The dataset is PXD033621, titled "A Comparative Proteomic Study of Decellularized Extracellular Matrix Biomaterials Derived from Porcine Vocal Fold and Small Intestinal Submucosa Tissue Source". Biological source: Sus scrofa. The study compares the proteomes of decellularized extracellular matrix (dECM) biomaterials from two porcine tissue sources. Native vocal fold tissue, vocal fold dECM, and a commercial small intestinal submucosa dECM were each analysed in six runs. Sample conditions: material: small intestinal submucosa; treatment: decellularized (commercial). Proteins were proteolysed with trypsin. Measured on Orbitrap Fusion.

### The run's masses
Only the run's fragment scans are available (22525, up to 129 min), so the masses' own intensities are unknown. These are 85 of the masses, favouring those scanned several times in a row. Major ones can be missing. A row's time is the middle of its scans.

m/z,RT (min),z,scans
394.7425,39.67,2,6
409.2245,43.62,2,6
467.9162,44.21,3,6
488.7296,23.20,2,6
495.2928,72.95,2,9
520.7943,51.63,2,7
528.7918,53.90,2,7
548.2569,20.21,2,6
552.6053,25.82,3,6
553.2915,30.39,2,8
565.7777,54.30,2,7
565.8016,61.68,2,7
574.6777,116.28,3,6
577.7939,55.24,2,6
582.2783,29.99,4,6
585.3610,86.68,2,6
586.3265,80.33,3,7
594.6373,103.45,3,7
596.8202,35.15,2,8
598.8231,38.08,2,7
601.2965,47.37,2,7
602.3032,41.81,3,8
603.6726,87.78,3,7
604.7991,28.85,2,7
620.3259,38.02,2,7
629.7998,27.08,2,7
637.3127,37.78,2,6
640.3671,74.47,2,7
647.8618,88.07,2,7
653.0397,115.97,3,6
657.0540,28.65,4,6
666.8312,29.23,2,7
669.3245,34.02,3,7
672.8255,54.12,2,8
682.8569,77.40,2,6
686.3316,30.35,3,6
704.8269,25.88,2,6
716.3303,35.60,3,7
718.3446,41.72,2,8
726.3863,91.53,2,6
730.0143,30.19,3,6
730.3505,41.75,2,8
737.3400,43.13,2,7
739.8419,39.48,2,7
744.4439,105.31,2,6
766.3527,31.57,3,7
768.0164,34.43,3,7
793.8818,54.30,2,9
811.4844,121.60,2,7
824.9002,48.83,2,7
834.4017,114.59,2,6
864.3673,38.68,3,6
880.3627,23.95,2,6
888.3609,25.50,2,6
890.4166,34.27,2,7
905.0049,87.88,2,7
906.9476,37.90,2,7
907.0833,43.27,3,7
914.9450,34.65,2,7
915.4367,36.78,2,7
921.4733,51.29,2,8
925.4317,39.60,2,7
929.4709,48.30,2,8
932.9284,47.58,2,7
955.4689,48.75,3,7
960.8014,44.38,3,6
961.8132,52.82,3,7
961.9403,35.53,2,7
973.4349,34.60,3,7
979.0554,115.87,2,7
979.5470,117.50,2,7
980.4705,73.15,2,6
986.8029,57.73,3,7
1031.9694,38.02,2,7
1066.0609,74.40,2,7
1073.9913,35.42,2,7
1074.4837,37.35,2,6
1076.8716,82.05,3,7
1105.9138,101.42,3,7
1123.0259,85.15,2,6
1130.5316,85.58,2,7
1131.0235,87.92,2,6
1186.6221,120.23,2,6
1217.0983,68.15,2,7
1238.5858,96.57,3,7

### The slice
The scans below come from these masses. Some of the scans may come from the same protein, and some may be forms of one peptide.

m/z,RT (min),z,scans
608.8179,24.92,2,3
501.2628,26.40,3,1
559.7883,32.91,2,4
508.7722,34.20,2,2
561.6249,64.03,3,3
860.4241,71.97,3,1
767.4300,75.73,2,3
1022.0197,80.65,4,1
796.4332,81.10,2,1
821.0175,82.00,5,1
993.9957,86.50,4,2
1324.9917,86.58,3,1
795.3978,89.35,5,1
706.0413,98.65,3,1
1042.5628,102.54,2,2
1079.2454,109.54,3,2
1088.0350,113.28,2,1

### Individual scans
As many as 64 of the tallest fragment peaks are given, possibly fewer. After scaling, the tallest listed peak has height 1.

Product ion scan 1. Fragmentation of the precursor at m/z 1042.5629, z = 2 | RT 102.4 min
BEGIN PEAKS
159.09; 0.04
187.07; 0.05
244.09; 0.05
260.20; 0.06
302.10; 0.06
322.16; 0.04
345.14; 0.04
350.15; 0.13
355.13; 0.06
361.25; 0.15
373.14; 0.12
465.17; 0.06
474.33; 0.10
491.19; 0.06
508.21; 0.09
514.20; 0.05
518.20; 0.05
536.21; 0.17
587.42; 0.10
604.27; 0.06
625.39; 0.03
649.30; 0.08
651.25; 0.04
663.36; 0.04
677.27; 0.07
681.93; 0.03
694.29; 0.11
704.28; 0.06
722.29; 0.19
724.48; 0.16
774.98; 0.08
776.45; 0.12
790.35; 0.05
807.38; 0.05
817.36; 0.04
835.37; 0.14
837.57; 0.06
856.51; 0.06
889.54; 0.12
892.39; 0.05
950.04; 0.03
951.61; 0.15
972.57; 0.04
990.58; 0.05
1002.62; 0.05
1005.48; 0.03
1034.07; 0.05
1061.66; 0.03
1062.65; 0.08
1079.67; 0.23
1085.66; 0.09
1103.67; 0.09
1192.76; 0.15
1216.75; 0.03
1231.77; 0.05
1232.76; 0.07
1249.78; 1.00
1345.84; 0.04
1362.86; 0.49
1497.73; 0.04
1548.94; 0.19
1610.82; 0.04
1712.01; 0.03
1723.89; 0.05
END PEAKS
Candidate: ADGEYWLGLQNLHLLTLK, confident
Protein: Microfibril-associated glycoprotein 4 (A0A8D1B3P6)
Identified fragments: 159.09 is imm W, 187.07 is b(2), 244.09 is b(3), 260.20 is y(2), 302.10 is int(DGE), 345.14 is a(4), 355.13 is b(4)-H2O, 361.25 is y(3), 373.14 is b(4), 465.17 is int(DGEY), 474.33 is y(4), 508.21 is a(5), 518.20 is b(5)-H2O, 536.21 is b(5), 587.42 is y(5), 625.39 is y(11)^2+, 681.93 is y(12)^2+, 694.29 is a(6), 704.28 is b(6)-H2O, 722.29 is b(6), 724.48 is y(6), 774.98 is y(13)^2+, 807.38 is a(7), 817.36 is b(7)-H2O, 835.37 is b(7), 837.57 is y(7), 856.51 is y(14)^2+, 892.39 is b(8), 951.61 is y(8), 1005.48 is b(9), 1034.07 is p-NH3^2+, 1061.66 is y(9)-H2O, 1062.65 is y(9)-NH3, 1079.67 is y(9), 1192.76 is y(10), 1231.77 is y(11)-H2O, 1232.76 is y(11)-NH3, 1249.78 is y(11), 1345.84 is y(12)-NH3, 1362.86 is y(12), 1497.73 is b(13), 1548.94 is y(13), 1610.82 is b(14), 1712.01 is y(14), 1723.89 is b(15)

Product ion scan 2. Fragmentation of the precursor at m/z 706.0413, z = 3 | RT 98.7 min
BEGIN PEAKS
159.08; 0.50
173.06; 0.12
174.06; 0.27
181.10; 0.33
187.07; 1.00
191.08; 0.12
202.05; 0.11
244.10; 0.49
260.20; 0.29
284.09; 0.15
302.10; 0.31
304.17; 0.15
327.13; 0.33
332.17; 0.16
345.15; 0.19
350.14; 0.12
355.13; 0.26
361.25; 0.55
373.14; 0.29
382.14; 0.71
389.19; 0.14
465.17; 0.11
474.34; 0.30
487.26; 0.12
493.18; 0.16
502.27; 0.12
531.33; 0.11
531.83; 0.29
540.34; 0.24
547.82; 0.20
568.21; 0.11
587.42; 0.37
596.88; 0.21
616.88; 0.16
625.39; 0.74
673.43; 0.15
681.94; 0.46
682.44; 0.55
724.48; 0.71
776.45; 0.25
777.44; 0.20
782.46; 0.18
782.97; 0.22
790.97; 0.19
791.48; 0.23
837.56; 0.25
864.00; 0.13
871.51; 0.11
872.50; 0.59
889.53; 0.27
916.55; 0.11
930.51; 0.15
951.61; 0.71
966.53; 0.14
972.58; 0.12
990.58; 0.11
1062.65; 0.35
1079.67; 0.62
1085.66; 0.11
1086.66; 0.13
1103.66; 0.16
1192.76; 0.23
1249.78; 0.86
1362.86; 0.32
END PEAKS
Compared with scan 1, this peptide measures about 31.99 Da heavier. Recurring here: scan 1's y(7), y(8), y(9), y(10), y(11), y(11)^2+, y(12) and y(12)^2+. Shifted by that mass, divided by the ion's charge: scan 1's y(13)^2+ to 790.97, y(14)^2+ to 872.50.
Candidate: ADGEYW(+31.99)LGLQNLHLLTLK, probable
Protein: Microfibril-associated glycoprotein 4 (A0A8D1B3P6)
Identified fragments: 159.08 is a(2), 173.06 is int(DG), 187.07 is b(2), 244.10 is b(3), 260.20 is y(2), 284.09 is int(DGE-H2O), 302.10 is int(DGE), 304.17 is int(W(+31.99)L-CO), 332.17 is int(W(+31.99)L), 345.15 is a(4), 350.14 is int(GEY), 355.13 is b(4)-H2O, 361.25 is y(3), 373.14 is b(4), 382.14 is int(YW(+31.99)), 389.19 is int(W(+31.99)LG), 474.34 is y(4), 502.27 is int(W(+31.99)LGL), 531.33 is y(9)-H2O^2+, 531.83 is y(9)-NH3^2+, 540.34 is y(9)^2+, 568.21 is int(GEYW(+31.99)), 587.42 is y(5), 596.88 is y(10)^2+, 616.88 is y(11)-NH3^2+, 625.39 is y(11)^2+, 673.43 is y(12)-NH3^2+, 681.94 is y(12)^2+, 682.44 is y(12)^2+ isotope, 724.48 is y(6), 782.46 is y(13)-NH3^2+, 790.97 is y(13)^2+, 791.48 is y(13)^2+ isotope, 837.56 is y(7), 872.50 is y(14)^2+, 951.61 is y(8), 1062.65 is y(9)-NH3, 1079.67 is y(9), 1192.76 is y(10), 1249.78 is y(11), 1362.86 is y(12)

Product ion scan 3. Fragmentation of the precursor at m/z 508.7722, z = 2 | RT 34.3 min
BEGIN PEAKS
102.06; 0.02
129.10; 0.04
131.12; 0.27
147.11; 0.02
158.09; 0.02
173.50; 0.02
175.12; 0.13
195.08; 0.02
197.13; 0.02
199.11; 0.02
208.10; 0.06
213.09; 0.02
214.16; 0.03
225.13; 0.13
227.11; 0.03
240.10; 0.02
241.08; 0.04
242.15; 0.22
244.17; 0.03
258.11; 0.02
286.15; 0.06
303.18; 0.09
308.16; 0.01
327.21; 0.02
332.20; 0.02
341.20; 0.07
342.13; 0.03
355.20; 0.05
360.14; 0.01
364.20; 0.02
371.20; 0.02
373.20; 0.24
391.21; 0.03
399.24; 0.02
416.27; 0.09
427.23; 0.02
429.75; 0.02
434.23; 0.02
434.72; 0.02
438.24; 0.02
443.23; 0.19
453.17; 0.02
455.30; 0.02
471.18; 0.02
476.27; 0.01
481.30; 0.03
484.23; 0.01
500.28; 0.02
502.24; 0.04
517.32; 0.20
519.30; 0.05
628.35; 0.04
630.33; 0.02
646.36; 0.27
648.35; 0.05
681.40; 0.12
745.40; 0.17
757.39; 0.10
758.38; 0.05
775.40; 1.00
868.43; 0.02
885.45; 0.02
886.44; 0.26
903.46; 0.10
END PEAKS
Candidate: LQEETLQR, confident
Protein: Vimentin (VIM, P02543)
Identified fragments: 102.06 is imm E, 158.09 is y(1)-NH3, 175.12 is y(1), 214.16 is a(2), 225.13 is b(2)-NH3, 240.10 is int(QE-H2O), 242.15 is b(2), 258.11 is int(QE), 286.15 is y(2)-NH3, 303.18 is y(2), 342.13 is int(EET-H2O), 360.14 is int(EET), 371.20 is b(3), 399.24 is y(3)-NH3, 416.27 is y(3), 443.23 is y(7)-H2O^2+, 517.32 is y(4), 628.35 is y(5)-H2O, 646.36 is y(5), 757.39 is y(6)-H2O, 775.40 is y(6), 885.45 is y(7)-H2O, 886.44 is y(7)-NH3, 903.46 is y(7)

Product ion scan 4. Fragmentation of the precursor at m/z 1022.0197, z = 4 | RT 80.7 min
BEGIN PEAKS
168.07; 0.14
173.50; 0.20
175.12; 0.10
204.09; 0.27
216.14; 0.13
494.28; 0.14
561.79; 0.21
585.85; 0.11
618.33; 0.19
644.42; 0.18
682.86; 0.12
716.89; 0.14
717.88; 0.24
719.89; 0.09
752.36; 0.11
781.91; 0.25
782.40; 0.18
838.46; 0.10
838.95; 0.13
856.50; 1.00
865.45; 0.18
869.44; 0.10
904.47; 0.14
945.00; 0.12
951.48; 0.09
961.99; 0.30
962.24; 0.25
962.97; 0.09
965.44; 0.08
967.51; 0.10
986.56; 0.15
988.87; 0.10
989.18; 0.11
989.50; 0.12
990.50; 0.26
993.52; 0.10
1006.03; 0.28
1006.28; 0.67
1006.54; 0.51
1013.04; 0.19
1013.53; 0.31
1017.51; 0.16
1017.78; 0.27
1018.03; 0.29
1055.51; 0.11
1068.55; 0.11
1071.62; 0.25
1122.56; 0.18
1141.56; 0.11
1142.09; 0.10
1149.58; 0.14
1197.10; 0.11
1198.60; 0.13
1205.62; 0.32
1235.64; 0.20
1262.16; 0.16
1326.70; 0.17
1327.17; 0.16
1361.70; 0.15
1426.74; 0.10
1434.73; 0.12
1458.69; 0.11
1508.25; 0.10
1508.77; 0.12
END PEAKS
Candidate: KLHDEEIQELQAQIQEQHVQIDM(+15.99)DVSKPDLTAALR, confident
Protein: Vimentin (VIM, P02543)
Identified fragments: 175.12 is y(1), 216.14 is int(SK), 494.28 is b(4), 561.79 is b(9)^2+, 585.85 is y(11)^2+, 618.33 is b(10)^2+, 644.42 is y(6), 716.89 is y(13)^2+, 717.88 is b(12)^2+, 752.36 is b(6), 781.91 is b(13)^2+, 838.46 is b(14)^2+, 838.95 is b(14)^2+ isotope, 856.50 is y(8), 865.45 is b(7), 993.52 is b(8), 1006.03 is p-CH4SO^4+, 1006.28 is p-CH4SO^4+ isotope, 1006.54 is p-CH4SO^4+ 2nd isotope, 1013.04 is y(18)^2+, 1013.53 is y(18)^2+ isotope, 1017.51 is p-H2O^4+, 1017.78 is p-NH3^4+, 1018.03 is p-NH3^4+ isotope, 1068.55 is y(19)-NH3^2+, 1071.62 is y(10), 1122.56 is b(9), 1141.56 is y(20)^2+, 1197.10 is y(21)-NH3^2+, 1205.62 is y(21)^2+, 1235.64 is b(10), 1262.16 is y(22)^2+, 1327.17 is b(22)^2+, 1361.70 is y(24)^2+, 1434.73 is b(12)

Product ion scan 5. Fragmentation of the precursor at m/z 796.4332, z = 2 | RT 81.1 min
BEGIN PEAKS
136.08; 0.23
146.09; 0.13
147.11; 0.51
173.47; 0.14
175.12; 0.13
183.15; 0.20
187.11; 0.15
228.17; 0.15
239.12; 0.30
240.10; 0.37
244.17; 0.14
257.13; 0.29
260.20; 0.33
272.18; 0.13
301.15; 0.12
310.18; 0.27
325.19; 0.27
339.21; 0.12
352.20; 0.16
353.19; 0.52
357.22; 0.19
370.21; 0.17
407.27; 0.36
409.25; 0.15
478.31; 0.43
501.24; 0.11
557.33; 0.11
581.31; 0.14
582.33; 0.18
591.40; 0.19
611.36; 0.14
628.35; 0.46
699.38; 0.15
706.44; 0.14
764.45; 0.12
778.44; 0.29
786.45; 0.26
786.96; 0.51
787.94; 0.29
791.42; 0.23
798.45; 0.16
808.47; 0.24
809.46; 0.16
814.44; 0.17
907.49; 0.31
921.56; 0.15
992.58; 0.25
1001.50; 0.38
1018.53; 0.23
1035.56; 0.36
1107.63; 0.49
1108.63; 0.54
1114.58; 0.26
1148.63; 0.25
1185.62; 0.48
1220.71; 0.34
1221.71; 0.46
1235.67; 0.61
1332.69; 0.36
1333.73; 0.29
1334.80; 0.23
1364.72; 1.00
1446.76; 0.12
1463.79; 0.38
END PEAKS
Candidate: no peptide assigned

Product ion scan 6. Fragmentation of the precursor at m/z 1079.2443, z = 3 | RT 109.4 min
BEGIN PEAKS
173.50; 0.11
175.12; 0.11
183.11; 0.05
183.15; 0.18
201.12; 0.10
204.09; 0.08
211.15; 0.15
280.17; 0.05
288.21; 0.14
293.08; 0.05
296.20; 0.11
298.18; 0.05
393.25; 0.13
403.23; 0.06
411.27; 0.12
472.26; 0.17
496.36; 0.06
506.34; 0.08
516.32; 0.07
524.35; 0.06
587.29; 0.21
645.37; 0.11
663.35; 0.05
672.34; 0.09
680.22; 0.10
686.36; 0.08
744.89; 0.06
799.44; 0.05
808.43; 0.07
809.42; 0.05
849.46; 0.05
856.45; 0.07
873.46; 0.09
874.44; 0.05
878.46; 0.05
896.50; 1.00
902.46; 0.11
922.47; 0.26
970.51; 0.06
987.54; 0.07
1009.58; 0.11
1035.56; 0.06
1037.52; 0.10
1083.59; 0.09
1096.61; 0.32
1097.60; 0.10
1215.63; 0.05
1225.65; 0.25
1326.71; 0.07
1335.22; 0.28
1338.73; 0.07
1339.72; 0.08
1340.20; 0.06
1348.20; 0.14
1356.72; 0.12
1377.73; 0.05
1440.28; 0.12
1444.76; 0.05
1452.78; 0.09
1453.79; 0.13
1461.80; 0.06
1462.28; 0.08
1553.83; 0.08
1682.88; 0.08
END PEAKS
Candidate: ISLPLPNFSSLNLR(+0.98)ETNLESLPLVDTHSK, likely; or ISLPLPN(+0.98)FSSLNLRETNLESLPLVDTHSK, unlikely; or ISLPLPNFSSLN(+0.98)LRETNLESLPLVDTHSK, unlikely
Too few site-determining ions to place the modification firmly.
Protein: Vimentin (VIM, P02543)
Identified fragments under the best match: 183.11 is b(2)-H2O, 183.15 is int(LP-CO), 201.12 is b(2), 211.15 is int(LP), 280.17 is int(SLP-H2O), 296.20 is b(3)-H2O, 298.18 is int(SLP), 393.25 is b(4)-H2O, 411.27 is b(4), 472.26 is y(4), 496.36 is a(5), 506.34 is b(5)-H2O, 524.35 is b(5), 587.29 is y(5), 686.36 is y(6), 799.44 is y(7), 896.50 is y(8), 1009.58 is y(9), 1096.61 is y(10), 1225.65 is y(11), 1338.73 is y(12), 1339.72 is y(12) isotope, 1348.20 is y(24)-NH3^2+, 1356.72 is y(24)^2+, 1452.78 is y(13), 1453.79 is y(13) isotope, 1461.80 is y(26)^2+, 1553.83 is y(14), 1682.88 is y(15)

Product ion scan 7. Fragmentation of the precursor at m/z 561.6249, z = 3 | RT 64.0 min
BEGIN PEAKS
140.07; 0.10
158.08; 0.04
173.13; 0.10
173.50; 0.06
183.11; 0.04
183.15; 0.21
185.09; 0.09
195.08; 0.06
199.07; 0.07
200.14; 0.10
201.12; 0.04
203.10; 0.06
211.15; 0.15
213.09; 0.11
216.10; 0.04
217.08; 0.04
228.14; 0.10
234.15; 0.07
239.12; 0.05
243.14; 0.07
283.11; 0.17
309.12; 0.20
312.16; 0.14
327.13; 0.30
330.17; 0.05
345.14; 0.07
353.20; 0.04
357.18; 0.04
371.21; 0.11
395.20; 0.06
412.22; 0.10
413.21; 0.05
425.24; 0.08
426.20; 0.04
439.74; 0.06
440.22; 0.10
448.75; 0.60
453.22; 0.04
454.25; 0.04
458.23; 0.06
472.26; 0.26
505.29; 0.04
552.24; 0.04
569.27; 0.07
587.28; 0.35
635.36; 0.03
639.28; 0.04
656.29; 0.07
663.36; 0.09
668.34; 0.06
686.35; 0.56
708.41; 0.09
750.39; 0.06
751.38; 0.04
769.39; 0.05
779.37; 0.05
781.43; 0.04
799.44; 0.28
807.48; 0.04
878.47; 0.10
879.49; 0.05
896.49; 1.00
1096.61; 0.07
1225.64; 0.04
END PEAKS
Candidate: ETNLESLPLVDTHSK, confident
Protein: Vimentin (VIM, P02543)
Identified fragments: 173.13 is int(SL-CO), 183.11 is int(SL-H2O), 183.15 is int(LP-CO), 199.07 is int(ES-H2O), 200.14 is int(NL-CO), 201.12 is int(SL), 203.10 is a(2), 211.15 is int(LP), 213.09 is b(2)-H2O, 216.10 is int(TN), 217.08 is int(ES), 228.14 is int(NL), 234.15 is y(2), 239.12 is int(TH), 243.14 is int(LE), 312.16 is int(LES-H2O), 327.13 is b(3)-H2O, 330.17 is int(LES), 345.14 is b(3), 353.20 is y(3)-H2O, 357.18 is int(NLE), 371.21 is y(3), 425.24 is int(PLVD), 439.74 is y(8)-H2O^2+, 440.22 is b(4)-H2O, 448.75 is y(8)^2+, 453.22 is int(VDTH), 454.25 is y(4)-H2O, 458.23 is b(4), 472.26 is y(4), 505.29 is y(9)^2+, 569.27 is y(5)-H2O, 587.28 is y(5), 656.29 is b(6)-H2O, 663.36 is int(PLVDTH), 668.34 is y(6)-H2O, 686.35 is y(6), 769.39 is b(7)-H2O, 781.43 is y(7)-H2O, 799.44 is y(7), 896.49 is y(8), 1096.61 is y(10), 1225.64 is y(11)

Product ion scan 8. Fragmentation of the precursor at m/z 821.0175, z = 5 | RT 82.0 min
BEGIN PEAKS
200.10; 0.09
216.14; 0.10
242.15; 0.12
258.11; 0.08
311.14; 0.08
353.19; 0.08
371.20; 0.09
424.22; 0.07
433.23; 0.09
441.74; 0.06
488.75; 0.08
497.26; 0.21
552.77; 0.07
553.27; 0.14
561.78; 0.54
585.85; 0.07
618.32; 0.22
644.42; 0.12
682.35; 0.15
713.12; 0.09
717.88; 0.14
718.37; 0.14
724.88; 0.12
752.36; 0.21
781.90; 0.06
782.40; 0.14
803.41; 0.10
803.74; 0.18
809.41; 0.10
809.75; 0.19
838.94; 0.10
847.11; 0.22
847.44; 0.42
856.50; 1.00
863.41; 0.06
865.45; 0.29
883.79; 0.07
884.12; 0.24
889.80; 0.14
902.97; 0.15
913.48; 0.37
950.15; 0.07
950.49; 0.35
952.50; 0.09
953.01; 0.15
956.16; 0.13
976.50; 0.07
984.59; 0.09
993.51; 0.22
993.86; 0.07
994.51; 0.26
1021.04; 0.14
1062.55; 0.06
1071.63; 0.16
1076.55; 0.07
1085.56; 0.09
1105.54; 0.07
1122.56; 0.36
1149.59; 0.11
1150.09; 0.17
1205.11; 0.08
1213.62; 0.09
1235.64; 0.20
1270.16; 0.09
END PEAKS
Against scan 4, this peptide measures about 16.00 Da heavier. Recurring here: that scan's b(10), b(10)^2+, b(12)^2+, b(13)^2+, y(6), y(8), y(10) and y(11)^2+. Shifted by that mass, divided by the ion's charge: scan 4's y(13)^2+ to 724.88, y(18)^2+ to 1021.04, y(20)^2+ to 1149.59, y(21)^2+ to 1213.62, y(22)^2+ to 1270.16.
Candidate: KLHDEEIQELQAQIQEQHVQIDM(+31.99)DVSKPDLTAALR, probable
Protein: Vimentin (VIM, P02543)
Identified fragments: 200.10 is int(QA), 216.14 is int(SK), 242.15 is int(IQ), 258.11 is int(QE), 353.19 is int(EIQ-H2O), 371.20 is int(EIQ), 424.22 is b(7)-H2O^2+, 433.23 is b(7)^2+, 488.75 is b(8)-NH3^2+, 497.26 is b(8)^2+, 552.77 is b(9)-H2O^2+, 553.27 is b(9)-NH3^2+, 561.78 is b(9)^2+, 585.85 is y(11)^2+, 618.32 is b(10)^2+, 644.42 is y(6), 682.35 is b(11)^2+, 717.88 is b(12)^2+, 718.37 is b(12)^2+ isotope, 724.88 is y(13)^2+, 752.36 is b(6), 781.90 is b(13)^2+, 782.40 is y(14)^2+, 809.41 is y(21)^3+, 809.75 is y(21)^3+ isotope, 838.94 is y(15)^2+, 847.11 is y(22)^3+, 847.44 is b(7)-H2O, 856.50 is y(8), 865.45 is b(7), 889.80 is y(23)^3+, 902.97 is y(16)^2+, 913.48 is y(24)^3+, 952.50 is y(17)^2+, 953.01 is y(17)^2+ isotope, 956.16 is y(25)^3+, 984.59 is y(9), 993.51 is b(8), 993.86 is y(26)^3+, 994.51 is b(8) isotope, 1021.04 is y(18)^2+, 1071.63 is y(10), 1076.55 is y(19)-NH3^2+, 1122.56 is b(9), 1149.59 is y(20)^2+, 1150.09 is y(20)^2+ isotope, 1205.11 is y(21)-NH3^2+, 1213.62 is y(21)^2+, 1235.64 is b(10), 1270.16 is y(22)^2+

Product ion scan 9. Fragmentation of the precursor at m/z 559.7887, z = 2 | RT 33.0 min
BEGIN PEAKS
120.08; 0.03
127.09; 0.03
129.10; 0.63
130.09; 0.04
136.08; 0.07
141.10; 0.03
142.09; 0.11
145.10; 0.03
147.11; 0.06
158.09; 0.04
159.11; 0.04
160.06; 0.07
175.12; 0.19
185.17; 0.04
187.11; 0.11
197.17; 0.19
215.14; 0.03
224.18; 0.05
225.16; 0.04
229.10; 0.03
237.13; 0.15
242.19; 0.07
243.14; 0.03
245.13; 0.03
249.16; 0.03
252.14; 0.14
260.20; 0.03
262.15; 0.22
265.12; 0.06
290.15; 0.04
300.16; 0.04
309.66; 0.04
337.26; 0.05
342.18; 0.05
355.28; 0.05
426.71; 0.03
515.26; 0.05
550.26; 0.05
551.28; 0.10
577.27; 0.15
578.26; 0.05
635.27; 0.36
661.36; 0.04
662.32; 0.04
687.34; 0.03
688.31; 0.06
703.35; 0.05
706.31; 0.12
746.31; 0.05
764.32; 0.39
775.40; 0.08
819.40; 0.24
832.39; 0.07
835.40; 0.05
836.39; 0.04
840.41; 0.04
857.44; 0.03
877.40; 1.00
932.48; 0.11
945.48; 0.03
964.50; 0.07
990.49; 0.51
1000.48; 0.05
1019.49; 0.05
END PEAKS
Candidate: none found

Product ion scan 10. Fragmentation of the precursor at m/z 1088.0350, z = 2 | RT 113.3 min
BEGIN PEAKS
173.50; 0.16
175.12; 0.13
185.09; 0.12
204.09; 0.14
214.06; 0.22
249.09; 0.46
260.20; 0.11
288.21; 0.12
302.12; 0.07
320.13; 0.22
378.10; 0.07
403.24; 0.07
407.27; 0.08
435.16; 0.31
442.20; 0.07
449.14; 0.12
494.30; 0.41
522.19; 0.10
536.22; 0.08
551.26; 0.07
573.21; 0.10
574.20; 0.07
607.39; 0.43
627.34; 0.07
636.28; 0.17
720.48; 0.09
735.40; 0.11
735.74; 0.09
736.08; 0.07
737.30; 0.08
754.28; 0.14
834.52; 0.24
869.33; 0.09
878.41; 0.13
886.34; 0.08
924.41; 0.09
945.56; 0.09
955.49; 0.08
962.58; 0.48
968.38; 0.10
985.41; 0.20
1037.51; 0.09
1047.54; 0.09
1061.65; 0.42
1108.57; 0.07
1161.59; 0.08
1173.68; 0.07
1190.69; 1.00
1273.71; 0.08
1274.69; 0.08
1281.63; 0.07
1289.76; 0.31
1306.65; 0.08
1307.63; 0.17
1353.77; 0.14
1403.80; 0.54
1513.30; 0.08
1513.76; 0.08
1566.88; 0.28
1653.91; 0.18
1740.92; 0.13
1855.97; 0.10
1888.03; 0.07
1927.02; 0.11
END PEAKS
Candidate: TM(+15.99)ADSSYNVEVQNILSFLK, confident
Protein: FERM domain containing kindlin 2 (FERMT2, A0A8D0MDH7)
Identified fragments: 185.09 is b(2)-CH4SO, 249.09 is b(2), 260.20 is y(2), 302.12 is b(3)-H2O, 320.13 is b(3), 407.27 is y(3), 435.16 is b(4), 494.30 is y(4), 522.19 is b(5), 607.39 is y(5), 720.48 is y(6), 754.28 is b(7)-H2O, 834.52 is y(7), 886.34 is b(8), 945.56 is y(8)-NH3, 955.49 is y(17)-NH3^2+, 962.58 is y(8), 968.38 is b(9)-NH3, 985.41 is b(9), 1061.65 is y(9), 1190.69 is y(10), 1289.76 is y(11), 1403.80 is y(12), 1566.88 is y(13), 1653.91 is y(14), 1740.92 is y(15), 1855.97 is y(16), 1927.02 is y(17)

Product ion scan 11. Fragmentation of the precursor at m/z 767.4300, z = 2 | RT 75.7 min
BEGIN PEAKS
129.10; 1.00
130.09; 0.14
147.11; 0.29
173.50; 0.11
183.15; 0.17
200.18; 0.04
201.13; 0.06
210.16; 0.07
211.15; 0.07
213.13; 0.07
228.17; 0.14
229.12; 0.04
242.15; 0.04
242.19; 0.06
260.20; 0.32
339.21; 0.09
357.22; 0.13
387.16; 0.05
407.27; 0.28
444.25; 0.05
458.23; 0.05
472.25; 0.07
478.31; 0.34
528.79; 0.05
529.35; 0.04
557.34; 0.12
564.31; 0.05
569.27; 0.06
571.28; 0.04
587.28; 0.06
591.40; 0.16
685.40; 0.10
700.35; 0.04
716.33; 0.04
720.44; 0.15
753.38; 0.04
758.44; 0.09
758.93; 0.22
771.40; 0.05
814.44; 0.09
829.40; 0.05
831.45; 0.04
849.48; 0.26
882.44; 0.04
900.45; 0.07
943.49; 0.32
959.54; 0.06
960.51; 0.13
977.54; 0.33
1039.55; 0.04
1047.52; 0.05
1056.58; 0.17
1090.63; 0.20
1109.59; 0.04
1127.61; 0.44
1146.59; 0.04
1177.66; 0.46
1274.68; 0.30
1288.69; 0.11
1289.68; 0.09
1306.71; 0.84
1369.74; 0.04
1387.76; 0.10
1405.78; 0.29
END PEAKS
Candidate: KVESLQEEIAFLK, confident
Protein: Vimentin (VIM, P02543)
Identified fragments: 129.10 is y(1)-H2O, 130.09 is y(1)-NH3, 147.11 is y(1), 200.18 is a(2), 201.13 is int(SL), 210.16 is b(2)-H2O, 211.15 is b(2)-NH3, 228.17 is b(2), 229.12 is int(VE), 242.15 is int(LQ), 242.19 is y(2)-H2O, 260.20 is y(2), 339.21 is b(3)-H2O, 357.22 is b(3), 387.16 is int(QEE), 407.27 is y(3), 444.25 is b(4), 458.23 is int(ESLQ), 472.25 is b(8)^2+, 478.31 is y(4), 528.79 is b(9)^2+, 557.34 is b(5), 564.31 is b(10)^2+, 591.40 is y(5), 685.40 is b(6), 720.44 is y(6), 758.44 is p-H2O^2+, 758.93 is p-NH3^2+, 814.44 is b(7), 849.48 is y(7), 943.49 is b(8), 960.51 is y(8)-NH3, 977.54 is y(8), 1039.55 is b(9)-NH3, 1056.58 is b(9), 1090.63 is y(9), 1127.61 is b(10), 1177.66 is y(10), 1274.68 is b(11), 1288.69 is y(11)-H2O, 1289.68 is y(11)-NH3, 1306.71 is y(11), 1369.74 is b(12)-H2O, 1387.76 is b(12), 1405.78 is y(12)

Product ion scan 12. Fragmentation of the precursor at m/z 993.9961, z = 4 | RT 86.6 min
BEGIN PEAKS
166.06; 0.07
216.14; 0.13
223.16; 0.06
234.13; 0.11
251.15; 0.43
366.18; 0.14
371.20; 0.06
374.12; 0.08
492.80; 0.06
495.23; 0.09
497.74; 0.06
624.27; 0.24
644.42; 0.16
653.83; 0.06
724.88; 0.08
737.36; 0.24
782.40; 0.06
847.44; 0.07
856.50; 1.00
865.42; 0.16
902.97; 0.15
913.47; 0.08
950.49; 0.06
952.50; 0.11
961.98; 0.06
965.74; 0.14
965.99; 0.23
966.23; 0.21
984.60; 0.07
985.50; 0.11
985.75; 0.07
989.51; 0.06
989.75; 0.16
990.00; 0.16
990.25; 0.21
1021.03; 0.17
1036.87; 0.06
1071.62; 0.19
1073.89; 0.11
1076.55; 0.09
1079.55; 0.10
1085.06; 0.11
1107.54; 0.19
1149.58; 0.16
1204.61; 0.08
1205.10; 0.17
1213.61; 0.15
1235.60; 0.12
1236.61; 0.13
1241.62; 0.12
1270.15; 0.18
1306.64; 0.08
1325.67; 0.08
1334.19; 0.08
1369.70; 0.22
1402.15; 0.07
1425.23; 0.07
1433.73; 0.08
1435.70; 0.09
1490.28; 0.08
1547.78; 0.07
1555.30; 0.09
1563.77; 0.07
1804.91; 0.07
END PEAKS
Compared with scan 8, the neutral mass is about 128.10 Da lighter. Shared peaks include scan 8's y(14)^2+, y(16)^2+, y(17)^2+, y(18)^2+, y(20)^2+, y(21)^2+, y(22)^2+ and y(24)^3+. Moved by the same mass, divided by the ion's charge: scan 8's b(6) to 624.27 (b(5) here), b(7) to 737.36 (b(6) here), b(8) to 865.42 (b(7) here), b(9)^2+ to 497.74 (b(8)^2+ here), b(10) to 1107.54 (b(9) here).
Candidate: LHDEEIQELQAQIQEQHVQIDM(+31.99)DVSKPDLTAALR, probable
Protein: Vimentin (VIM, P02543)
Identified fragments: 216.14 is int(SK), 223.16 is a(2), 251.15 is b(2), 366.18 is b(3), 371.20 is int(EIQ), 374.12 is int(DEE), 492.80 is y(9)^2+, 495.23 is b(4), 497.74 is b(8)^2+, 624.27 is b(5), 644.42 is y(6), 653.83 is b(11)^2+, 724.88 is y(13)^2+, 737.36 is b(6), 782.40 is y(14)^2+, 856.50 is y(8), 865.42 is b(7), 902.97 is y(16)^2+, 913.47 is y(24)^3+, 952.50 is y(17)^2+, 965.74 is y(33)^4+, 965.99 is y(33)^4+ isotope, 966.23 is y(33)^4+ 2nd isotope, 984.60 is y(9), 989.51 is p-H2O^4+, 989.75 is p-NH3^4+, 990.00 is p-NH3^4+ isotope, 990.25 is p-NH3^4+ 2nd isotope, 1021.03 is y(18)^2+, 1036.87 is y(27)^3+, 1071.62 is y(10), 1076.55 is y(19)-NH3^2+, 1079.55 is y(28)^3+, 1085.06 is y(19)^2+, 1107.54 is b(9), 1149.58 is y(20)^2+, 1204.61 is y(21)-H2O^2+, 1205.10 is y(21)-NH3^2+, 1213.61 is y(21)^2+, 1235.60 is b(10), 1236.61 is b(10) isotope, 1241.62 is y(32)^3+, 1270.15 is y(22)^2+, 1306.64 is b(11), 1325.67 is y(23)-NH3^2+, 1334.19 is y(23)^2+, 1369.70 is y(24)^2+, 1402.15 is b(23)^2+, 1425.23 is y(25)-NH3^2+, 1433.73 is y(25)^2+, 1490.28 is y(26)^2+, 1547.78 is b(13), 1563.77 is y(14), 1804.91 is b(15)

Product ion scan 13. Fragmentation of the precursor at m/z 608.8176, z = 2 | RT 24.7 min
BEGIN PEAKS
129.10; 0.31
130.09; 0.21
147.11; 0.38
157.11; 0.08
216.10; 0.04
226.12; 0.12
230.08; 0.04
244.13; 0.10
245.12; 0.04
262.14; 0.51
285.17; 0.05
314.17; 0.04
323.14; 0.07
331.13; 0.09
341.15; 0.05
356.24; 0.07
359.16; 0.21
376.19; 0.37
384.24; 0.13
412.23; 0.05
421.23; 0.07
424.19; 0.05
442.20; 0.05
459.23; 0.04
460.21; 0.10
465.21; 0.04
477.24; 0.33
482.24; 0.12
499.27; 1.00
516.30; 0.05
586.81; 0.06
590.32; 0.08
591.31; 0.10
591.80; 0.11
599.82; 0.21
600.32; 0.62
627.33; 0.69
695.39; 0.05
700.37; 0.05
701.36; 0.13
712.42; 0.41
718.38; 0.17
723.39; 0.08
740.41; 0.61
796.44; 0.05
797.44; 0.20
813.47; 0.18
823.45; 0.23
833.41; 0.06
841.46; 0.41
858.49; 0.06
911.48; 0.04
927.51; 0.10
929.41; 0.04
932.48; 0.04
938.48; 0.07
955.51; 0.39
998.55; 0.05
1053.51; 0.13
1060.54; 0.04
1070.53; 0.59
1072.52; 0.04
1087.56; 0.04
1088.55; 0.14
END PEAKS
Candidate: RQVDQLTNDK, confident
Protein: Vimentin (VIM, P02543)
Identified fragments: 129.10 is y(1)-H2O, 130.09 is y(1)-NH3, 147.11 is y(1), 216.10 is int(TN), 230.08 is int(ND), 244.13 is y(2)-H2O, 245.12 is y(2)-NH3, 262.14 is y(2), 285.17 is b(2), 314.17 is b(5)^2+, 331.13 is int(TND), 356.24 is a(3), 359.16 is y(3)-NH3, 376.19 is y(3), 384.24 is b(3), 412.23 is b(7)-H2O^2+, 421.23 is b(7)^2+, 459.23 is y(4)-H2O, 460.21 is y(4)-NH3, 477.24 is y(4), 482.24 is b(4)-NH3, 499.27 is b(4), 590.32 is y(5), 599.82 is p-H2O^2+, 600.32 is p-NH3^2+, 627.33 is b(5), 700.37 is y(6)-H2O, 701.36 is y(6)-NH3, 712.42 is a(6), 718.38 is y(6), 723.39 is b(6)-NH3, 740.41 is b(6), 813.47 is a(7), 823.45 is b(7)-H2O, 833.41 is y(7), 841.46 is b(7), 927.51 is a(8), 932.48 is y(8), 938.48 is b(8)-NH3, 955.51 is b(8), 1053.51 is b(9)-NH3, 1060.54 is y(9), 1070.53 is b(9)

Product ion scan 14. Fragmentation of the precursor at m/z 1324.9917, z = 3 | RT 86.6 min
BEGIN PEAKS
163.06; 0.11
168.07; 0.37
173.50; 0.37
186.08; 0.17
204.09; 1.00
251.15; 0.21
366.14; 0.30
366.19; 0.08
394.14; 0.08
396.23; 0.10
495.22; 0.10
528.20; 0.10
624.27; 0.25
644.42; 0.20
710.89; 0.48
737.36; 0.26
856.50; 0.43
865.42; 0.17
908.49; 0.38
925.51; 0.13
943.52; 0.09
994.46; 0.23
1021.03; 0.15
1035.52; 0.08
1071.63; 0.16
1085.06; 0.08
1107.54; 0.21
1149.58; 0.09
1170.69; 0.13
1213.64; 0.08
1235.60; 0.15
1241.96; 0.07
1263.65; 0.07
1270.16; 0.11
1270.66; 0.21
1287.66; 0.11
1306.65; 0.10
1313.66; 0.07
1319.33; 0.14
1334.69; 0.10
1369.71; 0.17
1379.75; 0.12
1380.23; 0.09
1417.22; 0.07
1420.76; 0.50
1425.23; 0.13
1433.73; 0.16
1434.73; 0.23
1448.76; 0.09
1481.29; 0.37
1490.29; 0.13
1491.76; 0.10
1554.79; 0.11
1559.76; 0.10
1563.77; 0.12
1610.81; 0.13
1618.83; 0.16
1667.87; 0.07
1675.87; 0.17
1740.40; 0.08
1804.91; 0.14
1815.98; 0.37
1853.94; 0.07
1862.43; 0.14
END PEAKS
Same neutral mass as scan 12, at another charge and at about the same time. The peaks in common include scan 12's y(14), y(18)^2+, y(19)^2+, y(20)^2+, y(22)^2+, y(24)^2+, y(25)^2+ and y(26)^2+.
Candidate: LHDEEIQELQAQIQEQHVQIDM(+31.99)DVSKPDLTAALR, probable
Protein: Vimentin (VIM, P02543)
Identified fragments: 251.15 is b(2), 366.19 is b(3), 495.22 is b(4), 624.27 is b(5), 644.42 is y(6), 737.36 is b(6), 856.50 is y(8), 865.42 is b(7), 994.46 is b(8), 1021.03 is y(18)^2+, 1035.52 is b(17)^2+, 1071.63 is y(10), 1085.06 is y(19)^2+, 1107.54 is b(9), 1149.58 is y(20)^2+, 1170.69 is y(11), 1235.60 is b(10), 1270.16 is y(22)^2+, 1270.66 is y(22)^2+ isotope, 1306.65 is b(11), 1319.33 is p-NH3^3+, 1369.71 is y(24)^2+, 1425.23 is y(25)-NH3^2+, 1433.73 is y(25)^2+, 1448.76 is y(13), 1481.29 is y(26)-H2O^2+, 1490.29 is y(26)^2+, 1554.79 is y(27)^2+, 1563.77 is y(14), 1618.83 is y(28)^2+, 1675.87 is b(14), 1804.91 is y(16)

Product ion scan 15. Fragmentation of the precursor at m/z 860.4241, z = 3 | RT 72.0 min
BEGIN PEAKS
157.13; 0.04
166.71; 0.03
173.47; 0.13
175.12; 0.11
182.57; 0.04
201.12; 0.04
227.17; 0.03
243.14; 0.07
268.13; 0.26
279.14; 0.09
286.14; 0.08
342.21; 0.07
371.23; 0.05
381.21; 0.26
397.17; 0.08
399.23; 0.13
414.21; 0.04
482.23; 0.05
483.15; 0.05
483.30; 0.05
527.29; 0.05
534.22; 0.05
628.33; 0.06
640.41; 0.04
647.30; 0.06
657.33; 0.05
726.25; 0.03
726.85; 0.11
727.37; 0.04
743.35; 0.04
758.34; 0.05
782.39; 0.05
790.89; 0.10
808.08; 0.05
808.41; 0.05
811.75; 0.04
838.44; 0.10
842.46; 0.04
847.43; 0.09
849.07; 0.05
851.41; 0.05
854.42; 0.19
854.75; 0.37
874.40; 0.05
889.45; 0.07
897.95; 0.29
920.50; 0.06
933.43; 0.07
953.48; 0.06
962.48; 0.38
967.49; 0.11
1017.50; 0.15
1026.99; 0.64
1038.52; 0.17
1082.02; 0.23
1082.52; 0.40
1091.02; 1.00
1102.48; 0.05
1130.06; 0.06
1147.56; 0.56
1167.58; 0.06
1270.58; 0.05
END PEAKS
Candidate: EK(+27.99)LQEETLQREEAESTLQSFR, possible; or (+27.99)-EKLQEETLQREEAESTLQSFR, unlikely
Too few site-determining ions to place the modification firmly.
Protein: Vimentin (VIM, P02543), if the peptide is right
Identified fragments under the best match: 175.12 is y(1), 268.13 is b(2)-H2O, 286.14 is b(2), 371.23 is a(3), 381.21 is b(3)-H2O, 399.23 is b(3), 414.21 is int(QRE), 527.29 is b(4), 726.85 is y(12)^2+, 790.89 is y(13)^2+, 838.44 is y(7), 847.43 is y(14)^2+, 854.42 is p-H2O^3+, 854.75 is p-NH3^3+, 889.45 is y(15)-NH3^2+, 897.95 is y(15)^2+, 953.48 is y(16)-H2O^2+, 962.48 is y(16)^2+, 967.49 is y(8), 1026.99 is y(17)^2+, 1038.52 is y(9), 1082.02 is y(18)-H2O^2+, 1082.52 is y(18)-NH3^2+, 1091.02 is y(18)^2+, 1147.56 is y(19)^2+, 1167.58 is y(10)

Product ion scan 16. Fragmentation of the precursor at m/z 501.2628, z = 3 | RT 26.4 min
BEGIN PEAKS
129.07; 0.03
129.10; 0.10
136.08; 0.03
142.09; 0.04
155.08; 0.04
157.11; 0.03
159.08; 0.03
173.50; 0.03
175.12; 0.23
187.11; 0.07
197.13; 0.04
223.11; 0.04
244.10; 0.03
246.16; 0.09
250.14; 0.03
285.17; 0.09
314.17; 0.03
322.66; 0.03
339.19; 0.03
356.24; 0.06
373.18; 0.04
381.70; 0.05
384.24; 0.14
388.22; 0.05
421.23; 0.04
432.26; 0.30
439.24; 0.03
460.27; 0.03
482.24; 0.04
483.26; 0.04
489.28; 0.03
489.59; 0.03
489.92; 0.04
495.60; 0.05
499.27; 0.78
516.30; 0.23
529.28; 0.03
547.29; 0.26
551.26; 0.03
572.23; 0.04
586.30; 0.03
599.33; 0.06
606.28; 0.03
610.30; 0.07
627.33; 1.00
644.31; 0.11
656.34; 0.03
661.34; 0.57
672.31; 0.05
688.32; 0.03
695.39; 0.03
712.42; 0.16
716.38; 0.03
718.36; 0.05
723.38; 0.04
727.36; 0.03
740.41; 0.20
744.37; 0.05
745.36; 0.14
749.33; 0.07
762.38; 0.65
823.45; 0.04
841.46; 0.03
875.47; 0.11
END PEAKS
Compared with scan 13, the neutral mass is about 285.15 Da heavier. Shared peaks include that scan's b(2), b(3), b(4), b(5), b(5)^2+, b(6), b(7) and b(7)^2+. Moved by the same mass: that scan's y(1) to 432.26 (y(3) here), y(2) to 547.29 (y(4) here), y(3) to 661.34 (y(5) here), y(4) to 762.38 (y(6) here), y(5) to 875.47 (y(7) here).
Candidate: RQVDQLTNDK(+58.01)AR, likely
Protein: Vimentin (VIM, P02543), if the peptide is right
Identified fragments: 157.11 is y(1)-H2O, 175.12 is y(1), 244.10 is int(DQ), 246.16 is y(2), 250.14 is b(4)^2+, 285.17 is b(2), 314.17 is b(5)^2+, 322.66 is y(5)-NH3^2+, 356.24 is a(3), 373.18 is y(6)-NH3^2+, 381.70 is y(6)^2+, 384.24 is b(3), 421.23 is b(7)^2+, 432.26 is y(3), 482.24 is b(4)-NH3, 495.60 is p-NH3^3+, 499.27 is b(4), 529.28 is y(4)-H2O, 547.29 is y(4), 599.33 is a(5), 610.30 is b(5)-NH3, 627.33 is b(5), 644.31 is y(5)-NH3, 661.34 is y(5), 712.42 is a(6), 723.38 is b(6)-NH3, 740.41 is b(6), 744.37 is y(6)-H2O, 745.36 is y(6)-NH3, 762.38 is y(6), 823.45 is b(7)-H2O, 841.46 is b(7), 875.47 is y(7)

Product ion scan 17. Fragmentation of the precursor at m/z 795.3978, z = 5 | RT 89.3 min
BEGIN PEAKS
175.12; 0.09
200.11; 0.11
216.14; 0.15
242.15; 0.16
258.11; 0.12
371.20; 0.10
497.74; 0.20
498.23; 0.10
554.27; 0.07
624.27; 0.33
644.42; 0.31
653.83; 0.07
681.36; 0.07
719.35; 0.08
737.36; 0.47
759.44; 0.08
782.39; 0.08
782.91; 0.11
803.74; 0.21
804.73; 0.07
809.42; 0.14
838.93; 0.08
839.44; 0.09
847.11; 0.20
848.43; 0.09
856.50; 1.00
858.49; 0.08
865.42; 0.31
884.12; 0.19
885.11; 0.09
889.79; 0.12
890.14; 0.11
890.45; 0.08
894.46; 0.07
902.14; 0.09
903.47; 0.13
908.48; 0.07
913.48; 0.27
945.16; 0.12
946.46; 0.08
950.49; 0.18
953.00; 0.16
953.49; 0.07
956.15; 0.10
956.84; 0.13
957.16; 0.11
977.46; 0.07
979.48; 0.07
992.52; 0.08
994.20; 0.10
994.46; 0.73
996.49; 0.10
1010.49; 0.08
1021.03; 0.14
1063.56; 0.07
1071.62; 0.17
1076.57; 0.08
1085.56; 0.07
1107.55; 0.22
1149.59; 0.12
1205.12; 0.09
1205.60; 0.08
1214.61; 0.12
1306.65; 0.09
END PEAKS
The same neutral mass as scan 14, in a different charge state, but 3 min later. Shared peaks include that scan's b(8), b(9), b(11), y(6), y(8), y(10), y(18)^2+ and y(20)^2+.
Candidate: LHDEEIQELQAQIQEQHVQIDM(+31.99)DVSKPDLTAALR, probable
Protein: Vimentin (VIM, P02543)
Identified fragments: 175.12 is y(1), 200.11 is int(QA), 216.14 is int(SK), 242.15 is int(IQ), 258.11 is int(QE), 371.20 is int(EIQ), 497.74 is b(8)^2+, 554.27 is b(9)^2+, 624.27 is b(5), 644.42 is y(6), 653.83 is b(11)^2+, 719.35 is b(6)-H2O, 737.36 is b(6), 759.44 is y(7), 782.39 is y(14)^2+, 809.42 is y(21)^3+, 838.93 is y(15)^2+, 847.11 is y(22)^3+, 856.50 is y(8), 865.42 is b(7), 889.79 is y(23)^3+, 894.46 is y(16)-NH3^2+, 913.48 is y(24)^3+, 956.15 is y(25)^3+, 994.46 is b(8), 1021.03 is y(18)^2+, 1071.62 is y(10), 1076.57 is y(19)-NH3^2+, 1107.55 is b(9), 1149.59 is y(20)^2+, 1205.12 is y(21)-NH3^2+, 1205.60 is b(20)^2+, 1306.65 is b(11)

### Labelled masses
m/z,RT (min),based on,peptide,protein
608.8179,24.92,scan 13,RQVDQLTNDK,VIM
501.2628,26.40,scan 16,RQVDQLTNDK(+58.01)AR (uncertain),"VIM, if the peptide is right"
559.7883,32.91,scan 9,unknown,-
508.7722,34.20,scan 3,LQEETLQR,VIM
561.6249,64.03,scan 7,ETNLESLPLVDTHSK,VIM
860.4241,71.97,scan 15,EK(+27.99)LQEETLQREEAESTLQSFR (uncertain),"VIM, if the peptide is right"
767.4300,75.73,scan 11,KVESLQEEIAFLK,VIM
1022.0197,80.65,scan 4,KLHDEEIQELQAQIQEQHVQIDM(+15.99)DVSKPDLTAALR,VIM
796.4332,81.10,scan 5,unknown,-
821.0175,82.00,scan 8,KLHDEEIQELQAQIQEQHVQIDM(+31.99)DVSKPDLTAALR,VIM
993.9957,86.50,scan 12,LHDEEIQELQAQIQEQHVQIDM(+31.99)DVSKPDLTAALR,VIM
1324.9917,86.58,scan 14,LHDEEIQELQAQIQEQHVQIDM(+31.99)DVSKPDLTAALR,VIM
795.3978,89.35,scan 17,LHDEEIQELQAQIQEQHVQIDM(+31.99)DVSKPDLTAALR,VIM
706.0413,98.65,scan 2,ADGEYW(+31.99)LGLQNLHLLTLK,Microfibril-associated glycoprotein 4 (A0A8D1B3P6)
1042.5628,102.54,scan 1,ADGEYWLGLQNLHLLTLK,Microfibril-associated glycoprotein 4 (A0A8D1B3P6)
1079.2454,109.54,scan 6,ISLPLPNFSSLNLR(+0.98)ETNLESLPLVDTHSK (site uncertain),VIM
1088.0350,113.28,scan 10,TM(+15.99)ADSSYNVEVQNILSFLK,FERMT2

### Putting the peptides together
- Scans 3, 4, 6, 7, 8, 11, 12, 13, 14 and 17: 7 peptides of Vimentin (VIM, P02543). These scans cover residues 159-168, 189-196, 223-270 and 411-439 of its 466 residues. Scans 15 and 16 may belong here too.